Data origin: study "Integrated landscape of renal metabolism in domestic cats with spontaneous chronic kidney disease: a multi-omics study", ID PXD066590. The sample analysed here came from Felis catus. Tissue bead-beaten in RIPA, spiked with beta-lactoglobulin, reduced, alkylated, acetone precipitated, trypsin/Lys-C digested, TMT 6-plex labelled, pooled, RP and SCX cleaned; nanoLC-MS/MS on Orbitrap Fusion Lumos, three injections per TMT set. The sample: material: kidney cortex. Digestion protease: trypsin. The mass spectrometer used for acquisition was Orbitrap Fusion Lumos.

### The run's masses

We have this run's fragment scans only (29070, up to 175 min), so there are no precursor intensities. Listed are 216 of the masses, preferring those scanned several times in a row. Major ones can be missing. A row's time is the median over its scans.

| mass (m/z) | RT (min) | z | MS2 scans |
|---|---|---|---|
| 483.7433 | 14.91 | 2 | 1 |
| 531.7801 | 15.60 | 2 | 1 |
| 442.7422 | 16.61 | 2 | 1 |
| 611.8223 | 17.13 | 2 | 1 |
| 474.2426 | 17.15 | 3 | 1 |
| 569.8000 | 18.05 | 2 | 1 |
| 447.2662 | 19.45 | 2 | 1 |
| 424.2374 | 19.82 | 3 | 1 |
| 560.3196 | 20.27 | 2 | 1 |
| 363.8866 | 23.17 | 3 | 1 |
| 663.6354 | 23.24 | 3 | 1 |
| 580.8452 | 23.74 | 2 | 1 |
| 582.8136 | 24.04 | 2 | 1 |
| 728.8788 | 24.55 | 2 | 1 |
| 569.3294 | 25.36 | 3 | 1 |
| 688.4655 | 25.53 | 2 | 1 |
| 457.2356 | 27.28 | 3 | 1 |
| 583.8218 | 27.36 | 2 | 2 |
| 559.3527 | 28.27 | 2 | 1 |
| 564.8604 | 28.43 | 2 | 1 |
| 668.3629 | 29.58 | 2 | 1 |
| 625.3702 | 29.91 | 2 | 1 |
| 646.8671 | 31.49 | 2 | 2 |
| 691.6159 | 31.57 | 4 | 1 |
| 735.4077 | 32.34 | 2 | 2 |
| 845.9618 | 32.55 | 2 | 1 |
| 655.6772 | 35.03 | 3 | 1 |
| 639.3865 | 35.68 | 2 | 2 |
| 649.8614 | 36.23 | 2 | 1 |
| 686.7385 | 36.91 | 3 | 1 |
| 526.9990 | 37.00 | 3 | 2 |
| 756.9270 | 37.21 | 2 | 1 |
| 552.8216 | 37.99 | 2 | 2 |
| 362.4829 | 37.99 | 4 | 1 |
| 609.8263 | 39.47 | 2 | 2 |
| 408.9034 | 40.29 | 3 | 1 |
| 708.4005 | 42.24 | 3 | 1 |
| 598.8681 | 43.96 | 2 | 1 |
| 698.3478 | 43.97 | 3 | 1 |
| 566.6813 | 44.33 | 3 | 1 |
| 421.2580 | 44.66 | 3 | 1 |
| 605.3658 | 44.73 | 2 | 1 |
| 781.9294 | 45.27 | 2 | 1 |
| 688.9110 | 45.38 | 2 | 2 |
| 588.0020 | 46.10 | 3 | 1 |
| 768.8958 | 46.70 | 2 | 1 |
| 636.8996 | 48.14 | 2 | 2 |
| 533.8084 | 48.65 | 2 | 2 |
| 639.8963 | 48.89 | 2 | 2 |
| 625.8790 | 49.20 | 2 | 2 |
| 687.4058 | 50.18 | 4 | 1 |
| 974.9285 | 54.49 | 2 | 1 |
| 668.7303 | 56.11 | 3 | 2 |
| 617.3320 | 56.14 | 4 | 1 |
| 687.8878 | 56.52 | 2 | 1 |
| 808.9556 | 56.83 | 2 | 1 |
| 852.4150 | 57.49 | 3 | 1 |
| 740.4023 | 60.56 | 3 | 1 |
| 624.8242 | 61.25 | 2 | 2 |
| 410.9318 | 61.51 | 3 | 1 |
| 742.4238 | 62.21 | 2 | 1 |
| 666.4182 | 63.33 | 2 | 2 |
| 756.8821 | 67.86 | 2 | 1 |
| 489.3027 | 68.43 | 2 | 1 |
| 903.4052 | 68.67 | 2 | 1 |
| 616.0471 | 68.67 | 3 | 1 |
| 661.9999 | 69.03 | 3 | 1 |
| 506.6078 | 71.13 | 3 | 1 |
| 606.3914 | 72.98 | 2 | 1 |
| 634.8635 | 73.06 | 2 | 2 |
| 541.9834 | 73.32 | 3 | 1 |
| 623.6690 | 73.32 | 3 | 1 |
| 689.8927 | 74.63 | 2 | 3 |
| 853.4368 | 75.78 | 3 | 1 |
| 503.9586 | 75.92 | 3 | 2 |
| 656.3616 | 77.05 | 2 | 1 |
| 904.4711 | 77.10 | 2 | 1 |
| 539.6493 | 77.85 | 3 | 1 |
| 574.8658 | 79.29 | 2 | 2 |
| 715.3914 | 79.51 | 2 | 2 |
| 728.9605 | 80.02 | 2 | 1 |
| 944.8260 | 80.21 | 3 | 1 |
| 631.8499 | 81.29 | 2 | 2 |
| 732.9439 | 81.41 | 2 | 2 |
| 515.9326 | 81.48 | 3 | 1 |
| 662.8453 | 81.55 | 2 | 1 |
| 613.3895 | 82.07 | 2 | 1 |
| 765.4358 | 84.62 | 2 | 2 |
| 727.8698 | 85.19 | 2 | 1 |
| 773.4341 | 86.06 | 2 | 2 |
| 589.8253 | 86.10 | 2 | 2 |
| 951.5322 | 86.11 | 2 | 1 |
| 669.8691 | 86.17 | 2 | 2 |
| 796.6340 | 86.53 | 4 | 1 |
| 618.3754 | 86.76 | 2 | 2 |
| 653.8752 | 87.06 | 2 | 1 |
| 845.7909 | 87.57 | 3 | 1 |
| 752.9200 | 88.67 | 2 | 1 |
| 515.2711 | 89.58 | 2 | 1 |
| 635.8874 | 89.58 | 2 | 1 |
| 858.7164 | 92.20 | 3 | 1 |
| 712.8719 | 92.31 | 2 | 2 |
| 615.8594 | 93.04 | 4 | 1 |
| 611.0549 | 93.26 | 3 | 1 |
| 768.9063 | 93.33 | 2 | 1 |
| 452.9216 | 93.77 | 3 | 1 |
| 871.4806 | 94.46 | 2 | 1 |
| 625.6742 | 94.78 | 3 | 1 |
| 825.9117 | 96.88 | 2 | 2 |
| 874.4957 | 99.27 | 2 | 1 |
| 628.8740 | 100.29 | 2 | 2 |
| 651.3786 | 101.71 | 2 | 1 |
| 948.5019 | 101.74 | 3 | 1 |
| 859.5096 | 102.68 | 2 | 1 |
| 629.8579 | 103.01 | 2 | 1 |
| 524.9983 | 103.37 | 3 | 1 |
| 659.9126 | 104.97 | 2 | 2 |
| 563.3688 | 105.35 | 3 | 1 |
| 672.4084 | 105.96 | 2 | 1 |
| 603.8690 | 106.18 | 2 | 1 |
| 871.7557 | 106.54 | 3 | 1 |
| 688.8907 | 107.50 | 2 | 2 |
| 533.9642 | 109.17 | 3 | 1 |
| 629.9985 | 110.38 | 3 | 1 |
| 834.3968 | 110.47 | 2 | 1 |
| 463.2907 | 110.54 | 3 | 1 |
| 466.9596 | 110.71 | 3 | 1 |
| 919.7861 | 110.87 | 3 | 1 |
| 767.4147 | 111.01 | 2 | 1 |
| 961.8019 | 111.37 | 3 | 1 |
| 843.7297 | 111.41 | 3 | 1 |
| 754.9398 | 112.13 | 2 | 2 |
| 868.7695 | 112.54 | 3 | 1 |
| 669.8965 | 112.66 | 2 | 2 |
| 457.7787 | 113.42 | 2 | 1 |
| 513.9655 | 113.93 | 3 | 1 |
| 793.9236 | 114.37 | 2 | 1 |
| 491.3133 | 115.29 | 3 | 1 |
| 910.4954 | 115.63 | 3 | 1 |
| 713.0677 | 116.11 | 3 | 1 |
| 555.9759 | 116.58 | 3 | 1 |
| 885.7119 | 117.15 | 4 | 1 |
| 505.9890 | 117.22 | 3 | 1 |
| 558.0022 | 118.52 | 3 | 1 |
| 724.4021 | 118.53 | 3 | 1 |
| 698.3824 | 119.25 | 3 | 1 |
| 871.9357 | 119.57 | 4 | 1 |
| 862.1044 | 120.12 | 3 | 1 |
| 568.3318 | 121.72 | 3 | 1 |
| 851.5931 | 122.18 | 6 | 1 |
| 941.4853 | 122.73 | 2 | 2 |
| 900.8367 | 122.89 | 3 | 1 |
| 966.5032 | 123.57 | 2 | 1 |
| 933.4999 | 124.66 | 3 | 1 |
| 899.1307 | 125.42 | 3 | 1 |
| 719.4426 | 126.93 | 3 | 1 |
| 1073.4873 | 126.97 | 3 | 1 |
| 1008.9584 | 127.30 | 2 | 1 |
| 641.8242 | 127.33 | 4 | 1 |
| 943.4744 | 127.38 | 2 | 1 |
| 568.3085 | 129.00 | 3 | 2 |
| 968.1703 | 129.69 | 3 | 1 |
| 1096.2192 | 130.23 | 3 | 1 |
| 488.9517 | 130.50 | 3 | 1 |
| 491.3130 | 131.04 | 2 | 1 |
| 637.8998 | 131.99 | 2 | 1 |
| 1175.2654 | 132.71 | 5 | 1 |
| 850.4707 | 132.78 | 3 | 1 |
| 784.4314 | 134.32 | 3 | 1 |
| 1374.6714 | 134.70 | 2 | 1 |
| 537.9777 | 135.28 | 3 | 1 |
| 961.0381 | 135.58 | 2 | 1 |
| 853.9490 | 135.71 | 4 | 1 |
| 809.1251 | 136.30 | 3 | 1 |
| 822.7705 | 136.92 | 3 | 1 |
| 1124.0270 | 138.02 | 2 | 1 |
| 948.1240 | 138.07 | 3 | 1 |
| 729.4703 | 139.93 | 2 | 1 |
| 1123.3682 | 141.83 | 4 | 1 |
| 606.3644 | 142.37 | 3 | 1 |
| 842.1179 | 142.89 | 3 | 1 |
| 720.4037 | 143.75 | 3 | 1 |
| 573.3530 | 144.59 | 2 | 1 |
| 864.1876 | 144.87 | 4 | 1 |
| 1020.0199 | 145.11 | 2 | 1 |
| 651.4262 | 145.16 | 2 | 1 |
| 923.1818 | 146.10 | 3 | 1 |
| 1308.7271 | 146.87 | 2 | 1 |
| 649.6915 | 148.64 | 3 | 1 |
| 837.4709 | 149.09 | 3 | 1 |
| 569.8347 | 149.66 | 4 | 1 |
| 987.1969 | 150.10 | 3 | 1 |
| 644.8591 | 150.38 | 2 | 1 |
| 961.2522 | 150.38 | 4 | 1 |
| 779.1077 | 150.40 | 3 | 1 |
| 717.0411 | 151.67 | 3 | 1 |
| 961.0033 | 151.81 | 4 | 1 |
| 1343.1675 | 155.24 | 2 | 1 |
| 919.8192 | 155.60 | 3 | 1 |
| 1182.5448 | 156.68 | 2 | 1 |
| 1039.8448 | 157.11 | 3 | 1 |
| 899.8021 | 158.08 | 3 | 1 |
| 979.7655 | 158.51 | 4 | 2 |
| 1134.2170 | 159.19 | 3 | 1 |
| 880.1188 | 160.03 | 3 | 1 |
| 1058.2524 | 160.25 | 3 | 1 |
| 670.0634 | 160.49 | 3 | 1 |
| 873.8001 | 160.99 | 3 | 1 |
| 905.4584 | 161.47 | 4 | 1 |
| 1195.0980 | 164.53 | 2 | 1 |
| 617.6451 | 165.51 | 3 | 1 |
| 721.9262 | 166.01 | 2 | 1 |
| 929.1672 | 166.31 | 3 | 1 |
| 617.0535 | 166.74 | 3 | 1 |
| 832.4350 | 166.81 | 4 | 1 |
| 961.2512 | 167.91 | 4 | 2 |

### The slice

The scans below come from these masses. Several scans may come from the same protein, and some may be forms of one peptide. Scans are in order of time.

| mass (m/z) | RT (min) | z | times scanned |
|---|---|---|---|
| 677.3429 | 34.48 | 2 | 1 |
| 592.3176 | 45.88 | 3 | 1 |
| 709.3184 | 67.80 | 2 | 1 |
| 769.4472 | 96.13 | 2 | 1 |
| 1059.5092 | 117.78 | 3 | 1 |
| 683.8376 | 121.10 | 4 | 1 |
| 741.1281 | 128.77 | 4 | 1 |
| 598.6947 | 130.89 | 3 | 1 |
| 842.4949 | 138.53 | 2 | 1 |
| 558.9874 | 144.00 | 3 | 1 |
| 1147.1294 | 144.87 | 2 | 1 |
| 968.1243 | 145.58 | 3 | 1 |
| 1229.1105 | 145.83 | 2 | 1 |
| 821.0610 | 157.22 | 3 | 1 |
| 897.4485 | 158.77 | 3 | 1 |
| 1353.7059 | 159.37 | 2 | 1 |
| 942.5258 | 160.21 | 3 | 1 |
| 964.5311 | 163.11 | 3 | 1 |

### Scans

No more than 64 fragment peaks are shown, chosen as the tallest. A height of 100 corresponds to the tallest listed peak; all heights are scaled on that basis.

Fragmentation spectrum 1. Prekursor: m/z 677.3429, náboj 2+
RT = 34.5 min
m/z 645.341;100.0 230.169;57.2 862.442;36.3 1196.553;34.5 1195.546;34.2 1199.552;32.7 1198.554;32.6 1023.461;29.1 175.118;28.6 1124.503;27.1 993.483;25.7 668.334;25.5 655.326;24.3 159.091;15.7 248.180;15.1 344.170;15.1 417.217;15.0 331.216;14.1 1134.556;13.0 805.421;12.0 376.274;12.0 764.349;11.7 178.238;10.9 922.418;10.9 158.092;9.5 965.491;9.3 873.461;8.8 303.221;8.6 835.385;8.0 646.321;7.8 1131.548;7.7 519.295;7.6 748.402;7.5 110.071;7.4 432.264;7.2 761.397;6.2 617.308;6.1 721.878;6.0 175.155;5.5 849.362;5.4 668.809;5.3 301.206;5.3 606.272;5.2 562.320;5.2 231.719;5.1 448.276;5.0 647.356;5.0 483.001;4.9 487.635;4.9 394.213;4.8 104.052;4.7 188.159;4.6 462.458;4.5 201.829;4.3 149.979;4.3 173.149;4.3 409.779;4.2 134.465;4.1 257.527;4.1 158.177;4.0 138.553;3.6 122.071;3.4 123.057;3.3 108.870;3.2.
Candidate sequences:
1. (+229.16)-TTSAGTGGMWR (99%)
From: Protein transport protein Sec61 subunit beta (SEC61B, A0ABI7X578)
Fragment ions: imm. M = 104.052, y1-NH3 = 158.092, imm. W = 159.091, y1 = 175.118, tag ion = 230.169, a1 = 303.221, b1 = 331.216, y2-NH3 = 344.170, b2 = 432.264, b3 = 519.295, y5 = 606.272, b5 = 647.356, precursor-H2O++ = 668.334, b6 = 748.402, y7 = 764.349, b7 = 805.421, y8 = 835.385, b8 = 862.442, y9 = 922.418, a9 = 965.491, b9 = 993.483, y10 = 1023.461

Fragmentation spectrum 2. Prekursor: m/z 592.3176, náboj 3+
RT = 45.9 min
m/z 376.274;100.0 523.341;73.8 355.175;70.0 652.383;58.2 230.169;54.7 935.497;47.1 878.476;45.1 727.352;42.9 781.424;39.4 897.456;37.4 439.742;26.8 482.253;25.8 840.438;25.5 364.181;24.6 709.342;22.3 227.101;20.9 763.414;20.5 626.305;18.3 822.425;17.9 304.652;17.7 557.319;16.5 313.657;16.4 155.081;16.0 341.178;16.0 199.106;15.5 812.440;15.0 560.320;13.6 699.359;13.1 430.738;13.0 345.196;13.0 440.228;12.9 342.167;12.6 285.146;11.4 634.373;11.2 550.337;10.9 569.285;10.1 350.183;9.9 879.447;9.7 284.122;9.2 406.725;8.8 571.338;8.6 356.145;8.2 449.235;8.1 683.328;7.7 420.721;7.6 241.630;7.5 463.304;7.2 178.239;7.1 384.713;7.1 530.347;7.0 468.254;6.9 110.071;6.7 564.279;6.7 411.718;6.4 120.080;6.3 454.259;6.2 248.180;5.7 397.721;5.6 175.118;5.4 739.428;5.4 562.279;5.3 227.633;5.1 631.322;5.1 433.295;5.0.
Candidate sequences:
1. (+229.16)-DHSGTLGPEEFK(+229.16) (99%)
From: Actinin alpha 1 (ACTN1, A0ABI8ADT8)
Fragment ions: imm. H = 110.071, imm. F = 120.080, internal GP = 155.081, internal PE-CO = 199.106, internal PE = 227.101, tag ion = 230.169, b2++ = 241.630, internal GPE = 284.122, b3++ = 285.146, b4-H2O++ = 304.652, b4++ = 313.657, b1 = 345.196, b5-H2O++ = 355.175, internal PEE = 356.145, b5++ = 364.181, y1 = 376.274, b6-H2O++ = 411.718, b6++ = 420.721, y5-H2O++ = 430.738, y5++ = 439.742, b7-H2O++ = 440.228, b7++ = 449.235, a2 = 454.259, y6++ = 468.254, b2 = 482.253, y2 = 523.341, b9++ = 562.279, b3 = 569.285, b4 = 626.305, y3-H2O = 634.373, y3 = 652.383, a5 = 699.359, b5-H2O = 709.342, b5 = 727.352, y4-H2O = 763.414, y4 = 781.424, a6 = 812.440, b6-H2O = 822.425, b6 = 840.438, y5 = 878.476, b7-H2O = 879.447, b7 = 897.456, y6 = 935.497

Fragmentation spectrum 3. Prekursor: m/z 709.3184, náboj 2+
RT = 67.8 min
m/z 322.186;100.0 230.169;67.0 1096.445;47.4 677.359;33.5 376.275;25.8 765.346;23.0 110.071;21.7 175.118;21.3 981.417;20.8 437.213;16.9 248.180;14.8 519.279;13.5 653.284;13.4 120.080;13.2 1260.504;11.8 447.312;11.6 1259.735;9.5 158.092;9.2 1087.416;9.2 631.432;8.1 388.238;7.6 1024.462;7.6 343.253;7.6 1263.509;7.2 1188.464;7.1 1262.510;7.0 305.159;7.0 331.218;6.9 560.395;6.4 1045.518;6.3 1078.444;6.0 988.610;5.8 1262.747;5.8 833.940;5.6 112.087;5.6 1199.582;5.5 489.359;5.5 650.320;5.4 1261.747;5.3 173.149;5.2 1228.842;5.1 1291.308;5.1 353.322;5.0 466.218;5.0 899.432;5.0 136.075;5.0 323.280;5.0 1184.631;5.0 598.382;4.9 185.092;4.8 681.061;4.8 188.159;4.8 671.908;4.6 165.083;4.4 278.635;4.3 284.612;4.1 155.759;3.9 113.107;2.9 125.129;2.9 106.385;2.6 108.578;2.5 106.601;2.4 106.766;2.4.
Candidate sequences:
1. (+229.16)-TGMMDTDDFR (99%)
From: Actinin alpha 1 (ACTN1, A0ABI8ADT8)
Fragment ions: imm. R-NH3 = 112.087, imm. F = 120.080, y1-NH3 = 158.092, y1 = 175.118, tag ion = 230.169, y2-NH3 = 305.159, y2 = 322.186, b1 = 331.218, b2 = 388.238, y3 = 437.213, b3 = 519.279, b4 = 650.320, y5 = 653.284, b5 = 765.346, b7 = 981.417, b8-H2O = 1078.444, y9 = 1087.416, b8 = 1096.445

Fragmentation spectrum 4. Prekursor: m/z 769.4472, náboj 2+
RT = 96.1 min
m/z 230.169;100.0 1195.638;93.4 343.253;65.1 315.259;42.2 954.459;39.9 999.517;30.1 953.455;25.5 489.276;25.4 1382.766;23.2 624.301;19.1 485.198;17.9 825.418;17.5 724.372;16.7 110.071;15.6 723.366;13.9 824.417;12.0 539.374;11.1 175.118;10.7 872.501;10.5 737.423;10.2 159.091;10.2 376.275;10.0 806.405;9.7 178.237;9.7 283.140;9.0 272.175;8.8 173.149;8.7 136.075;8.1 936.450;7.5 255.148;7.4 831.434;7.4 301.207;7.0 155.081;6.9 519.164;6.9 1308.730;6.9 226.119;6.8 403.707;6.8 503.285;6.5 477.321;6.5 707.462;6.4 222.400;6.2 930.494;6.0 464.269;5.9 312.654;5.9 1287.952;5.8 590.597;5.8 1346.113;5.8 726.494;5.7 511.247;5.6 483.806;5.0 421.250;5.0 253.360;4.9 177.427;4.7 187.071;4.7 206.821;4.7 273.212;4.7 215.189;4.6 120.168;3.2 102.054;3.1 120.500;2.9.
Candidate sequences:
1. (+229.16)-LPVPAVQDTVNR (90%)
From: Carnitine palmitoyltransferase 1A (A0ABI8ASE5)
Fragment ions: y1 = 175.118, tag ion = 230.169, a1 = 315.259, b1 = 343.253, y4 = 489.276, internal PAVQD = 511.247, b3 = 539.374, b5 = 707.462, y7 = 831.434, y9 = 999.517, y11 = 1195.638

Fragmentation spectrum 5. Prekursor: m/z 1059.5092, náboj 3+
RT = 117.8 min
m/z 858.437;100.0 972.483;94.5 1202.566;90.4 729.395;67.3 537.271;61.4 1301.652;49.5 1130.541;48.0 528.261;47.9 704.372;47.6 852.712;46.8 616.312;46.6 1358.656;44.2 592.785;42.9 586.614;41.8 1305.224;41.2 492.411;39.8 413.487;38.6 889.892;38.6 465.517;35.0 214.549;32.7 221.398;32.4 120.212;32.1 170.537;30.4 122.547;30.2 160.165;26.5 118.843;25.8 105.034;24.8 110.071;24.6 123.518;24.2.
Candidate sequences:
1. (+229.16)-QEELENTEVGVQGGAFEGTHMGPFVER (90%)
From: EH domain containing 2 (EHD2, A0ABI8ACV1)
Fragment ions: imm. H = 110.071, y9-H2O++ = 528.261, y9++ = 537.271, b3 = 616.312, y6 = 704.372, b4 = 729.395, b5 = 858.437, b6 = 972.483, y10 = 1130.541, b8 = 1202.566, b9 = 1301.652, b10 = 1358.656

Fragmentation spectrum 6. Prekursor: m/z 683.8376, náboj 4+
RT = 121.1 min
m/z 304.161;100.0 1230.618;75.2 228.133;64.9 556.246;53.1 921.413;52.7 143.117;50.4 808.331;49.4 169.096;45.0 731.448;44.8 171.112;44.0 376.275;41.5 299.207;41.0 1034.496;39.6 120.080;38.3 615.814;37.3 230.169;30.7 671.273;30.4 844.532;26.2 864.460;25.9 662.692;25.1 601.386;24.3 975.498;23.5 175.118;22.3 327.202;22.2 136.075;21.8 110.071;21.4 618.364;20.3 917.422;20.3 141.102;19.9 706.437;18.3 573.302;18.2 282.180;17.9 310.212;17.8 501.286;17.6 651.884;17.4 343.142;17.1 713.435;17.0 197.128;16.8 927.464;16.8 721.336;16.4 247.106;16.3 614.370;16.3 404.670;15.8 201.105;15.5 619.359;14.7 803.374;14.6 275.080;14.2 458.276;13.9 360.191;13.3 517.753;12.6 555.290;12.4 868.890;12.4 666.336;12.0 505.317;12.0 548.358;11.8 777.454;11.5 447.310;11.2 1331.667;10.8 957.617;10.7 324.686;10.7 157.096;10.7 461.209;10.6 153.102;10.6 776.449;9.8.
Candidate sequences:
1. AVGVPALGFSPMNC(+57.02)TPVLLHDHDER (99%)
From: N-acyl-aliphatic-L-amino acid amidohydrolase (GFUS, A0ABI8A0W7)
Fragment ions: imm. H = 110.071, imm. F = 120.080, internal PA-CO = 141.102, a2 = 143.117, b2-H2O = 153.102, internal VG = 157.096, internal PA = 169.096, b2 = 171.112, y1 = 175.118, internal VP = 197.128, b3 = 228.133, internal NC(+57.02) = 275.080, internal PAL = 282.180, a4 = 299.207, y2 = 304.161, internal PVL = 310.212, b4 = 327.202, internal PMN = 343.142, y6++ = 404.670, y7++ = 461.209, y8++ = 517.753, y4 = 556.246, internal PALGFS = 573.302, y10++ = 615.814, y11++ = 666.336, y5 = 671.273, y13++ = 803.374, y6 = 808.331, y14++ = 868.890, y15++ = 917.422, y7 = 921.413, y8 = 1034.496, y10 = 1230.618, y11 = 1331.667

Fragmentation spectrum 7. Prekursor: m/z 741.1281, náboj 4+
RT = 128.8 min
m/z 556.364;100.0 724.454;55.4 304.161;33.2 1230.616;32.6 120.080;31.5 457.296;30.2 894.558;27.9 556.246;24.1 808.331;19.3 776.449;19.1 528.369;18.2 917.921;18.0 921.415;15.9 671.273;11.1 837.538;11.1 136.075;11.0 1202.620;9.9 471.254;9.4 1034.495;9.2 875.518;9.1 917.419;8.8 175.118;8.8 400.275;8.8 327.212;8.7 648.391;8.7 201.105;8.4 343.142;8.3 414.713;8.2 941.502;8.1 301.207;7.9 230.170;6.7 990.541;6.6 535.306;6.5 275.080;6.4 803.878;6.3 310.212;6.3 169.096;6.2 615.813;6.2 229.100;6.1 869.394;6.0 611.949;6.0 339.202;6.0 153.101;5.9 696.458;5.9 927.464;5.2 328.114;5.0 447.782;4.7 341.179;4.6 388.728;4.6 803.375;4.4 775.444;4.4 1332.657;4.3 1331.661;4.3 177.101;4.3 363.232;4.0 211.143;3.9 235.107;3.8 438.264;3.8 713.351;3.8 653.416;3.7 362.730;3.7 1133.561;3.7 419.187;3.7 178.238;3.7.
Against scan 6, the neutral mass is about 229.16 Da heavier. Recurring here: scan 6's y6, y7, y8, y10, y10++, y11, y13++ and y15++. Moved by the same mass: scan 6's b2 to 400.275, b3 to 457.296, b4 to 556.364.
Candidate sequences:
1. (+229.16)-AVGVPALGFSPMNC(+57.02)TPVLLHDHDER (99%)
From: N-acyl-aliphatic-L-amino acid amidohydrolase (GFUS, A0ABI8A0W7)
Fragment ions: imm. F = 120.080, internal PA = 169.096, y1 = 175.118, internal PM-CO = 201.105, internal PM = 229.100, tag ion = 230.170, internal FS = 235.107, internal NC(+57.02) = 275.080, b1 = 301.207, y2 = 304.161, internal PVL = 310.212, internal PALG = 339.202, internal PMN = 343.142, b2 = 400.275, y3 = 419.187, b3 = 457.296, a4 = 528.369, y4 = 556.246, b4 = 556.364, y15+++ = 611.949, y10++ = 615.813, b5 = 653.416, y5 = 671.273, a6 = 696.458, b6 = 724.454, y13++ = 803.375, y13++ isotope = 803.878, y6 = 808.331, b7 = 837.538, b8 = 894.558, y15++ = 917.419, y15++ isotope = 917.921, y7 = 921.415, y8 = 1034.495, y9 = 1133.561, y10 = 1230.616, y11 = 1331.661, y11 isotope = 1332.657

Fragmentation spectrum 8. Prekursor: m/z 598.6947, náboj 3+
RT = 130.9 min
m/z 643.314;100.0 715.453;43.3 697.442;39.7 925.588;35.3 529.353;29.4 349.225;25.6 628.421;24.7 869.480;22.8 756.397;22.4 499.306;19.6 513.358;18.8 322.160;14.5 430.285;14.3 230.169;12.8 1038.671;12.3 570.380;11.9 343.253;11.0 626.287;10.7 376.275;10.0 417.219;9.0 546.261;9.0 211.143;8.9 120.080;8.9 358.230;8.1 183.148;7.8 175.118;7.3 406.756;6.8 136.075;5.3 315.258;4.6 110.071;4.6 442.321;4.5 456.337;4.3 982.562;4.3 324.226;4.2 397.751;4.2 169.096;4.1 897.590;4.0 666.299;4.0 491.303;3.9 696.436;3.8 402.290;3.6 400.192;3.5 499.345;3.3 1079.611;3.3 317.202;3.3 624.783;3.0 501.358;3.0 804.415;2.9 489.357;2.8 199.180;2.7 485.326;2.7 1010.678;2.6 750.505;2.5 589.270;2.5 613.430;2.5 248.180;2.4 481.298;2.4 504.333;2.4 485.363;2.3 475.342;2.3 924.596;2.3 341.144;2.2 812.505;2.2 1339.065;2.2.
Candidate sequences:
1. (+229.16)-SIVVSPILIPENQR (99%)
From: Cadherin-13 (CDH13, A0ABI7WFR5)
Fragment ions: y1 = 175.118, internal PI-CO = 183.148, internal PI = 211.143, tag ion = 230.169, b1 = 317.202, y5++ = 322.160, internal PIL = 324.226, internal PEN = 341.144, y3-NH3 = 400.192, a2 = 402.290, y3 = 417.219, b2 = 430.285, a3 = 501.358, b3 = 529.353, y4 = 546.261, y5-NH3 = 626.287, b4 = 628.421, y5 = 643.314, b5-H2O = 697.442, b5 = 715.453, y6 = 756.397, b6 = 812.505, y7 = 869.480, a7 = 897.590, b7 = 925.588, y8 = 982.562, a8 = 1010.678, b8 = 1038.671, y9 = 1079.611

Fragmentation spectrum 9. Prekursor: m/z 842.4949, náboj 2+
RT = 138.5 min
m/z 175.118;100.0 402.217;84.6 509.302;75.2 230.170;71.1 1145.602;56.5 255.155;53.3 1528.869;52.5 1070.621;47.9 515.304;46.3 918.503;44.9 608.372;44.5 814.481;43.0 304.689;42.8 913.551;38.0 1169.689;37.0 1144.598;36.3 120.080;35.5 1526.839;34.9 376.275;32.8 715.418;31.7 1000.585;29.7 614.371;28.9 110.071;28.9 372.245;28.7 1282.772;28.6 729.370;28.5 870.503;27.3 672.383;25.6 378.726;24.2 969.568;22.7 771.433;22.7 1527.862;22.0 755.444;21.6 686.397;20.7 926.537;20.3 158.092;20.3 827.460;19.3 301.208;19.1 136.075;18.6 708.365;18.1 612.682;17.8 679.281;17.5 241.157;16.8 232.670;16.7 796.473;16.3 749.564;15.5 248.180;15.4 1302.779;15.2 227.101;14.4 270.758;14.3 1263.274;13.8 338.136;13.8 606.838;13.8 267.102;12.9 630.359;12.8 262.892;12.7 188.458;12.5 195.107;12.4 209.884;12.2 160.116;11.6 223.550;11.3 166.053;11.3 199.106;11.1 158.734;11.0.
Candidate sequences:
1. (+229.16)-GDIVTVVSPALLDR (99%)
From: Cadherin-13 (CDH13, A0ABI7WFR5)
Fragment ions: y1-NH3 = 158.092, y1 = 175.118, tag ion = 230.170, b2 = 402.217, b3 = 515.304, b4 = 614.371, b5 = 715.418, y7 = 771.433, b6-H2O = 796.473, b6 = 814.481, y8 = 870.503, b7 = 913.551, y9 = 969.568, b8 = 1000.585, y10 = 1070.621, y11 = 1169.689, y12 = 1282.772

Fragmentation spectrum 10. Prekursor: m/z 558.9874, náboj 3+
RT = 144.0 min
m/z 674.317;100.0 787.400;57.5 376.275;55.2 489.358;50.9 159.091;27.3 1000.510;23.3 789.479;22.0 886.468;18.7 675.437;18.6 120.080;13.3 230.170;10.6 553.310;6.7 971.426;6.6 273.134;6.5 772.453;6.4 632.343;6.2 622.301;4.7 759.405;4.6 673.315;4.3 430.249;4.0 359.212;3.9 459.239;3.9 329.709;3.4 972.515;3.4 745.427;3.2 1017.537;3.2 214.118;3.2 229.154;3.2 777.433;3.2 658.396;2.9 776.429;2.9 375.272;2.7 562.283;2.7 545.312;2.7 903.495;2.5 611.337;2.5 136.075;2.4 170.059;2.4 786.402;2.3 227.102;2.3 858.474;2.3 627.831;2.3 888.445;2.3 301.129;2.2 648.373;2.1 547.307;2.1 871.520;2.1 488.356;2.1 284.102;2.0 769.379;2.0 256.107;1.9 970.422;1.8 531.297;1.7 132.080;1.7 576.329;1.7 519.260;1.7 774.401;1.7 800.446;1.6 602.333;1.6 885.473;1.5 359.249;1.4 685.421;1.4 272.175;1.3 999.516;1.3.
Candidate sequences:
1. (+229.16)-EAEDIVNWLK(+229.16) (99%)
From: Protein disulfide-isomerase (P4HB, A0ABI7YP54)
Fragment ions: imm. W = 159.091, internal VN = 214.118, tag ion = 230.170, internal NW-CO = 273.134, internal NW = 301.129, y3-NH3++ = 329.709, b1 = 359.212, y1-NH3 = 359.249, y1 = 376.275, b2 = 430.249, y2 = 489.358, a3 = 531.297, precursor-NH3+++ = 553.310, b4 = 674.317, y3 = 675.437, a5 = 759.405, y4-NH3 = 772.453, b5 = 787.400, y4 = 789.479, a6 = 858.474, y5-NH3 = 871.520, b6 = 886.468, a7 = 972.515, b7 = 1000.510

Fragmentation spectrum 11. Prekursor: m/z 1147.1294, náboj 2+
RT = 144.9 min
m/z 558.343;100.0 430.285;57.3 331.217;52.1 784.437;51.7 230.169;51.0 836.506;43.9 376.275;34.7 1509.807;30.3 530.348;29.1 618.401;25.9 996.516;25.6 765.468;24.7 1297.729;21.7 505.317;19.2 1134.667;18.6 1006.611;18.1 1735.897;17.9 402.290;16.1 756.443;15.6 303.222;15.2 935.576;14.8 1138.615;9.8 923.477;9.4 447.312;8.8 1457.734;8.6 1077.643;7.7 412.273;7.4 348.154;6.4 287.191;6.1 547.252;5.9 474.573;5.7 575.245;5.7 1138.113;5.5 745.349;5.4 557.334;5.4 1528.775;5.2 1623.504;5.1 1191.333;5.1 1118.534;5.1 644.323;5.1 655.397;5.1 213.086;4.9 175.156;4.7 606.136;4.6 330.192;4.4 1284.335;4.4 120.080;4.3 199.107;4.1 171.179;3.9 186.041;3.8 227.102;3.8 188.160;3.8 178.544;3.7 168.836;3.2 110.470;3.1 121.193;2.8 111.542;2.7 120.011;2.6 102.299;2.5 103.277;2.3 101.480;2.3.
Candidate sequences:
1. (+229.16)-TVQPEPDYGAAVAFLEK(+229.16) (99%)
From: N-acyl-aliphatic-L-amino acid amidohydrolase (GFUS, A0ABI8A0W7)
Fragment ions: imm. F = 120.080, internal PE-CO = 199.107, internal PD = 213.086, internal PE = 227.102, tag ion = 230.169, a1 = 303.222, b1 = 331.217, y1 = 376.275, a2 = 402.290, b2-H2O = 412.273, b2 = 430.285, y2 = 505.317, a3 = 530.348, b3 = 558.343, internal PDYGAA = 575.245, y3 = 618.401, b4 = 655.397, a5 = 756.443, y4 = 765.468, b5 = 784.437, y5 = 836.506, y15-H2O++ = 923.477, y6 = 935.576, b7 = 996.516, y7 = 1006.611, y8 = 1077.643, y9 = 1134.667, precursor-H2O++ = 1138.113, precursor-NH3++ = 1138.615, y10 = 1297.729, b12 = 1457.734, y12 = 1509.807, b13 = 1528.775, y14 = 1735.897

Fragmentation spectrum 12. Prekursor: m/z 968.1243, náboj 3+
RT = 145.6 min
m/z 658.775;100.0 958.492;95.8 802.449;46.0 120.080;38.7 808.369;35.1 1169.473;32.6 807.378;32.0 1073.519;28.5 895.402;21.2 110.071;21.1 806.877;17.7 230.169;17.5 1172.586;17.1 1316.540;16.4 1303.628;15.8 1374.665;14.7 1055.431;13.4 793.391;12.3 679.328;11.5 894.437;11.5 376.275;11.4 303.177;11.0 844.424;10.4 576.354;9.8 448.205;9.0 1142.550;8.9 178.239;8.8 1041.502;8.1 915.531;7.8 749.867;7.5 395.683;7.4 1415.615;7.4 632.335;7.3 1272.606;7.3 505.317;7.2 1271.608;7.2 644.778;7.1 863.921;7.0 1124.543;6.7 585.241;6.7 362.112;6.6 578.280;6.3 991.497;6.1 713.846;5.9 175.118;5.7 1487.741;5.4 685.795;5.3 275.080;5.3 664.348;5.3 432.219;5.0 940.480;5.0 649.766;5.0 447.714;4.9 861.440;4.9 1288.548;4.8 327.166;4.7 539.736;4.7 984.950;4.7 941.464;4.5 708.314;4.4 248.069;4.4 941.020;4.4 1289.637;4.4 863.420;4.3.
Candidate sequences:
1. (+229.16)-SC(+57.02)TTESC(+57.02)NFVLAMVDPTQTVEQR (99%)
From: Carnitine palmitoyltransferase 1A (A0ABI8ASE5)
Fragment ions: imm. F = 120.080, y1 = 175.118, tag ion = 230.169, internal SC(+57.02) = 248.069, internal C(+57.02)N = 275.080, y2 = 303.177, internal PTQ = 327.166, internal SC(+57.02)N = 362.112, y3 = 432.219, b3 = 578.280, y5 = 632.335, b4 = 679.328, b5 = 808.369, y7 = 861.440, b6 = 895.402, y8-H2O = 940.480, y8-NH3 = 941.464, y8 = 958.492, b7 = 1055.431, y9 = 1073.519, b8 = 1169.473, y10 = 1172.586, a9 = 1288.548, y11 = 1303.628, b9 = 1316.540, y12 = 1374.665, b10 = 1415.615, y13 = 1487.741

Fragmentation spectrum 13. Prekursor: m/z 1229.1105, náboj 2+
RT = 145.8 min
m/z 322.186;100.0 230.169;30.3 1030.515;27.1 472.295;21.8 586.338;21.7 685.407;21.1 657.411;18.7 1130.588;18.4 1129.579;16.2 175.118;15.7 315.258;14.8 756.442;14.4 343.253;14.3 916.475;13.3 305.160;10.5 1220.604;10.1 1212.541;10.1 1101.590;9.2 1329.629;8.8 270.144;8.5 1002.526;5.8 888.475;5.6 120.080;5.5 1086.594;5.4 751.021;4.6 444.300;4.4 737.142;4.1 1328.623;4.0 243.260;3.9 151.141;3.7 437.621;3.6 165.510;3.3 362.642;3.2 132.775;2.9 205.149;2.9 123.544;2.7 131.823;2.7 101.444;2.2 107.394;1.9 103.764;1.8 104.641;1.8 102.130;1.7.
Candidate sequences:
1. (+229.16)-LEGGVAC(+57.02)NVVPATMSASFDFR (99%)
From: N-acyl-aliphatic-L-amino acid amidohydrolase (GFUS, A0ABI8A0W7)
Fragment ions: imm. F = 120.080, y1 = 175.118, tag ion = 230.169, internal PAT = 270.144, y2-NH3 = 305.160, a1 = 315.258, y2 = 322.186, b1 = 343.253, a2 = 444.300, b2 = 472.295, b4 = 586.338, a5 = 657.411, b5 = 685.407, b6 = 756.442, a7 = 888.475, b7 = 916.475, a8 = 1002.526, b8 = 1030.515, a9 = 1101.590, b9 = 1129.579, b9 isotope = 1130.588, y11-NH3 = 1212.541, y12 = 1328.623

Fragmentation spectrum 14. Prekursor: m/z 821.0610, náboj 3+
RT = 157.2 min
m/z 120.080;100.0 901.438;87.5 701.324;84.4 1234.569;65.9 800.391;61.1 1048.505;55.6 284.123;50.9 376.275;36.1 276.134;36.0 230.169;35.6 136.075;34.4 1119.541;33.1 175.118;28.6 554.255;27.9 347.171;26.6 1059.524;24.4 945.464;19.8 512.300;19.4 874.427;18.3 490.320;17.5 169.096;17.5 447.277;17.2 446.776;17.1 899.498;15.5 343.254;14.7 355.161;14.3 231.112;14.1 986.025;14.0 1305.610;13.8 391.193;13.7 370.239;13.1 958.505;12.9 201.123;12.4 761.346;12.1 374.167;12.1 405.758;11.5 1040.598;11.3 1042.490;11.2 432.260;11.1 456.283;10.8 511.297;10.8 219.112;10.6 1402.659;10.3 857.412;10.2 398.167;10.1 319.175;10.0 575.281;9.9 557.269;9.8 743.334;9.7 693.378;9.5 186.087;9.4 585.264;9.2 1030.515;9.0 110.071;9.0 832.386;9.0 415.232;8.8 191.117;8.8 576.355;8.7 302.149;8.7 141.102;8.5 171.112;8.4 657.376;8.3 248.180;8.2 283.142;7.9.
Candidate sequences:
1. AGFALDEGLANPADAFTVFYSER (99%)
From: N-acyl-aliphatic-L-amino acid amidohydrolase (GFUS, A0ABI8A0W7)
Fragment ions: imm. F = 120.080, imm. Y = 136.075, internal PA-CO = 141.102, internal PA = 169.096, internal GL = 171.112, y1 = 175.118, internal AN = 186.087, internal FA-CO = 191.117, internal TV = 201.123, internal FA = 219.112, b3 = 276.134, internal PAD = 284.123, a4 = 319.175, b4 = 347.171, internal PADA = 355.161, y3-NH3 = 374.167, y3 = 391.193, internal FYS = 398.167, y4 = 554.255, b6-H2O = 557.269, b6 = 575.281, y5 = 701.324, b8-H2O = 743.334, b8 = 761.346, y6 = 800.391, b9 = 874.427, y7 = 901.438, b10 = 945.464, b11-NH3 = 1042.490, y8 = 1048.505, y9 = 1119.541, y10 = 1234.569, y11 = 1305.610, y12 = 1402.659

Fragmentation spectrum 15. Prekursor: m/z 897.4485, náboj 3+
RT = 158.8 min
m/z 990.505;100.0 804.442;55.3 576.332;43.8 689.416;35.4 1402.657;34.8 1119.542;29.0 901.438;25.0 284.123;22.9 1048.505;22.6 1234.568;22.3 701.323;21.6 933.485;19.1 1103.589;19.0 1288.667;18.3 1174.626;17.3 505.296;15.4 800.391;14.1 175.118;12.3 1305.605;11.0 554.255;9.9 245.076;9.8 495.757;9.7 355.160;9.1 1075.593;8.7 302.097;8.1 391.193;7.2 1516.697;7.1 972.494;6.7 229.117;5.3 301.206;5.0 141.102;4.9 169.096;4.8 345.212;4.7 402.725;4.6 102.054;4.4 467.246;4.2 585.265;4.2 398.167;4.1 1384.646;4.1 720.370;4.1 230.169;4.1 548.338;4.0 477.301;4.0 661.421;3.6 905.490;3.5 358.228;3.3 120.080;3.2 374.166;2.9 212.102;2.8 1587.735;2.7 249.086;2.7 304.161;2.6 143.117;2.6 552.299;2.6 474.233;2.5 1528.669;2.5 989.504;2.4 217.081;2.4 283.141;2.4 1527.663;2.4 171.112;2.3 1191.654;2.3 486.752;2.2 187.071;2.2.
Relative to scan 14, the neutral mass is about 229.16 Da heavier. The peaks in common include that scan's y5, y6, y7, y8, y9, y10, y11 and y12. Moved by the same mass: scan 14's b3 to 505.296, b4 to 576.332, b6 to 804.442, b8 to 990.505, b9 to 1103.589.
Candidate sequences:
1. (+229.16)-AGFALDEGLANPADAFTVFYSER (99%)
From: N-acyl-aliphatic-L-amino acid amidohydrolase (GFUS, A0ABI8A0W7)
Fragment ions: imm. E = 102.054, imm. F = 120.080, internal PA-CO = 141.102, internal GL-CO = 143.117, internal PA = 169.096, internal GL = 171.112, y1 = 175.118, internal EG = 187.071, internal NP = 212.102, internal SE = 217.081, internal LD = 229.117, tag ion = 230.169, internal DE = 245.076, internal ANP = 283.141, internal PAD = 284.123, b1 = 301.206, internal DEG = 302.097, y2 = 304.161, internal PADA = 355.160, b2 = 358.228, y3-NH3 = 374.166, y3 = 391.193, internal FYS = 398.167, a3 = 477.301, b3 = 505.296, a4 = 548.338, y4 = 554.255, b4 = 576.332, a5 = 661.421, b5 = 689.416, y5 = 701.323, y6 = 800.391, b6 = 804.442, y7 = 901.438, a7 = 905.490, b7 = 933.485, b8-H2O = 972.494, b8 = 990.505, y8 = 1048.505, a9 = 1075.593, b9 = 1103.589, y9 = 1119.542, b10 = 1174.626, y10 = 1234.568, b11 = 1288.667, y11 = 1305.605, y12-H2O = 1384.646, y12 = 1402.657, y13 = 1516.697, y14 = 1587.735

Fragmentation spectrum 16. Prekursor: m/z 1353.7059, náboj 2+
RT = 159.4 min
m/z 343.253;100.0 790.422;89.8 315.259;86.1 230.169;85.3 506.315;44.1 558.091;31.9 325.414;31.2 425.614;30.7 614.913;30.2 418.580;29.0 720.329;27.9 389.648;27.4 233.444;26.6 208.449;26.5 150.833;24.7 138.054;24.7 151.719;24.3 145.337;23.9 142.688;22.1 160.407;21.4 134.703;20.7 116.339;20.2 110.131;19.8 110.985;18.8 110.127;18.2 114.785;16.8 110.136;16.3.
Candidate sequences:
1. (+229.16)-IYPEEMIQTGISPIDVMNSIAR (60%)
From: Vacuolar proton pump subunit B (ATP6V1B1, A0ABI7XNK7), if the peptide is right
Fragment ions: tag ion = 230.169, a1 = 315.259, b1 = 343.253, b2 = 506.315, y7 = 790.422

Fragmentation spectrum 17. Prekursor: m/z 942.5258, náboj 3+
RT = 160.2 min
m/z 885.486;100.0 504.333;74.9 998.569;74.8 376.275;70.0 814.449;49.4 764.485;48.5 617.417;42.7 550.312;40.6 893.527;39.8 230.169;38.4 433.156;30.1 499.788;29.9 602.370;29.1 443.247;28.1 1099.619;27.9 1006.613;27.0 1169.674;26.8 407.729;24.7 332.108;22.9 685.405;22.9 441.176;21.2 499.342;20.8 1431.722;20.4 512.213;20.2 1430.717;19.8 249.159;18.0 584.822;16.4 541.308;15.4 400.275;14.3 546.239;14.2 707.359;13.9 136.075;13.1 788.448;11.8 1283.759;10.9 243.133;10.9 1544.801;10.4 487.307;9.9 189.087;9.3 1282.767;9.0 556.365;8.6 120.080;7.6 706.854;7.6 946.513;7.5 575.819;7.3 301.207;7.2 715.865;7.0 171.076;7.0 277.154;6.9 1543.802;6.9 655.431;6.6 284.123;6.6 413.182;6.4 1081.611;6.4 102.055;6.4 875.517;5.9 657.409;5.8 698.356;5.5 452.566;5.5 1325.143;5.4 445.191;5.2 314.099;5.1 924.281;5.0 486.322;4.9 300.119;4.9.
Candidate sequences:
1. (+229.16)-AVVGEEALTSEDLLYLEFLQK(+229.16) (99%)
From: Vacuolar proton pump subunit B (ATP6V1B1, A0ABI7XNK7)
Fragment ions: imm. E = 102.055, imm. F = 120.080, imm. Y = 136.075, internal TS-H2O = 171.076, internal TS = 189.087, tag ion = 230.169, internal LE = 243.133, internal LY-CO = 249.159, internal LY = 277.154, b1 = 301.207, internal SED-H2O = 314.099, internal SED = 332.108, y1 = 376.275, b2 = 400.275, internal TSED = 433.156, internal SEDL = 445.191, y2-H2O = 486.322, y2-NH3 = 487.307, b3 = 499.342, y2 = 504.333, b4 = 556.365, y3 = 617.417, a5 = 657.409, b5 = 685.405, y4 = 764.485, b6 = 814.449, y5-H2O = 875.517, b7 = 885.486, y5 = 893.527, b8 = 998.569, y6 = 1006.613, b9-H2O = 1081.611, b9 = 1099.619, y7 = 1169.674, y8 = 1282.767, y8 isotope = 1283.759, b12 = 1430.717, b12 isotope = 1431.722, b13 = 1543.802, b13 isotope = 1544.801

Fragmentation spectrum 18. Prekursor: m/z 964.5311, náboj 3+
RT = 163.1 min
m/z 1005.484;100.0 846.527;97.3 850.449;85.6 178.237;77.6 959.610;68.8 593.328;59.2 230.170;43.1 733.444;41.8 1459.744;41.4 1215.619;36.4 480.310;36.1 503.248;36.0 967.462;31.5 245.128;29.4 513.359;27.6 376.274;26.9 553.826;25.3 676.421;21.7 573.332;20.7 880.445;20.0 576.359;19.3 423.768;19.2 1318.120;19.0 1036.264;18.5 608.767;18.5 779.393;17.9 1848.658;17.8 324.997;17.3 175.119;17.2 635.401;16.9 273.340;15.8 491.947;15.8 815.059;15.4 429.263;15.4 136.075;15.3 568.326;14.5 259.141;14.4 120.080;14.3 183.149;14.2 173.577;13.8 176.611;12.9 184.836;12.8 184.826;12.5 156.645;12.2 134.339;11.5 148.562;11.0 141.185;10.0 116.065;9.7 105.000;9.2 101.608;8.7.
Candidate sequences:
1. (+229.16)-ALVYGILM(+15.99)GVAVPFPIPEADGC(+57.02)K(+229.16) (99%)
From: NPC intracellular cholesterol transporter 2 (NPC2, M3X1L5)
Fragment ions: imm. F = 120.080, imm. Y = 136.075, tag ion = 230.170, internal PF = 245.128, y1 = 376.274, y7++ = 503.248, b3 = 513.359, y3 = 593.328, b4 = 676.421, b5 = 733.444, y5 = 779.393, b6 = 846.527, b7 = 959.610, y7 = 1005.484, y9 = 1215.619, y11 = 1459.744

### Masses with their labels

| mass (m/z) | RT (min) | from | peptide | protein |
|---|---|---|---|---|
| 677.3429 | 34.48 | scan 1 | (+229.16)-TTSAGTGGMWR | SEC61B |
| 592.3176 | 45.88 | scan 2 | (+229.16)-DHSGTLGPEEFK(+229.16) | ACTN1 |
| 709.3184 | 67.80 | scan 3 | (+229.16)-TGMMDTDDFR | ACTN1 |
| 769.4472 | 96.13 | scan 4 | (+229.16)-LPVPAVQDTVNR | Carnitine palmitoyltransferase 1A (A0ABI8ASE5) |
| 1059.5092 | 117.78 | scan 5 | (+229.16)-QEELENTEVGVQGGAFEGTHMGPFVER | EHD2 |
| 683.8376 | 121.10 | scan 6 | AVGVPALGFSPMNC(+57.02)TPVLLHDHDER | GFUS |
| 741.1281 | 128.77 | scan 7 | (+229.16)-AVGVPALGFSPMNC(+57.02)TPVLLHDHDER | GFUS |
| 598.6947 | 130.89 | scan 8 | (+229.16)-SIVVSPILIPENQR | CDH13 |
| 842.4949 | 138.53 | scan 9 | (+229.16)-GDIVTVVSPALLDR | CDH13 |
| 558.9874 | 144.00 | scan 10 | (+229.16)-EAEDIVNWLK(+229.16) | P4HB |
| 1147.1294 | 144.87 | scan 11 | (+229.16)-TVQPEPDYGAAVAFLEK(+229.16) | GFUS |
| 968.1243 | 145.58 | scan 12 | (+229.16)-SC(+57.02)TTESC(+57.02)NFVLAMVDPTQTVEQR | Carnitine palmitoyltransferase 1A (A0ABI8ASE5) |
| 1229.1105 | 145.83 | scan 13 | (+229.16)-LEGGVAC(+57.02)NVVPATMSASFDFR | GFUS |
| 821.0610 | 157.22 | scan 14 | AGFALDEGLANPADAFTVFYSER | GFUS |
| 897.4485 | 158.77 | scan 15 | (+229.16)-AGFALDEGLANPADAFTVFYSER | GFUS |
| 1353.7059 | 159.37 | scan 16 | (+229.16)-IYPEEMIQTGISPIDVMNSIAR (uncertain) | ATP6V1B1, if the peptide is right |
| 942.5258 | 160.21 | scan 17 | (+229.16)-AVVGEEALTSEDLLYLEFLQK(+229.16) | ATP6V1B1 |
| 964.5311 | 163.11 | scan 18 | (+229.16)-ALVYGILM(+15.99)GVAVPFPIPEADGC(+57.02)K(+229.16) | NPC2 |

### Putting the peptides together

- Scans 2 and 3: 2 peptides of Actinin alpha 1 (ACTN1, A0ABI8ADT8). These scans cover residues 770-781 and 799-808 of its 923 residues.
- Scans 4 and 12: 2 peptides of Carnitine palmitoyltransferase 1A (A0ABI8ASE5). These scans cover residues 256-267 and 689-711 of its 855 residues.
- Scans 6, 7, 11, 13, 14 and 15: 4 peptides of N-acyl-aliphatic-L-amino acid amidohydrolase (GFUS, A0ABI8A0W7). These scans cover residues 74-90, 219-241, 306-326 and 404-428 of its 458 residues.
- Scans 8 and 9: 2 peptides of Cadherin-13 (CDH13, A0ABI7WFR5). These scans cover residues 143-156 and 310-323 of its 717 residues.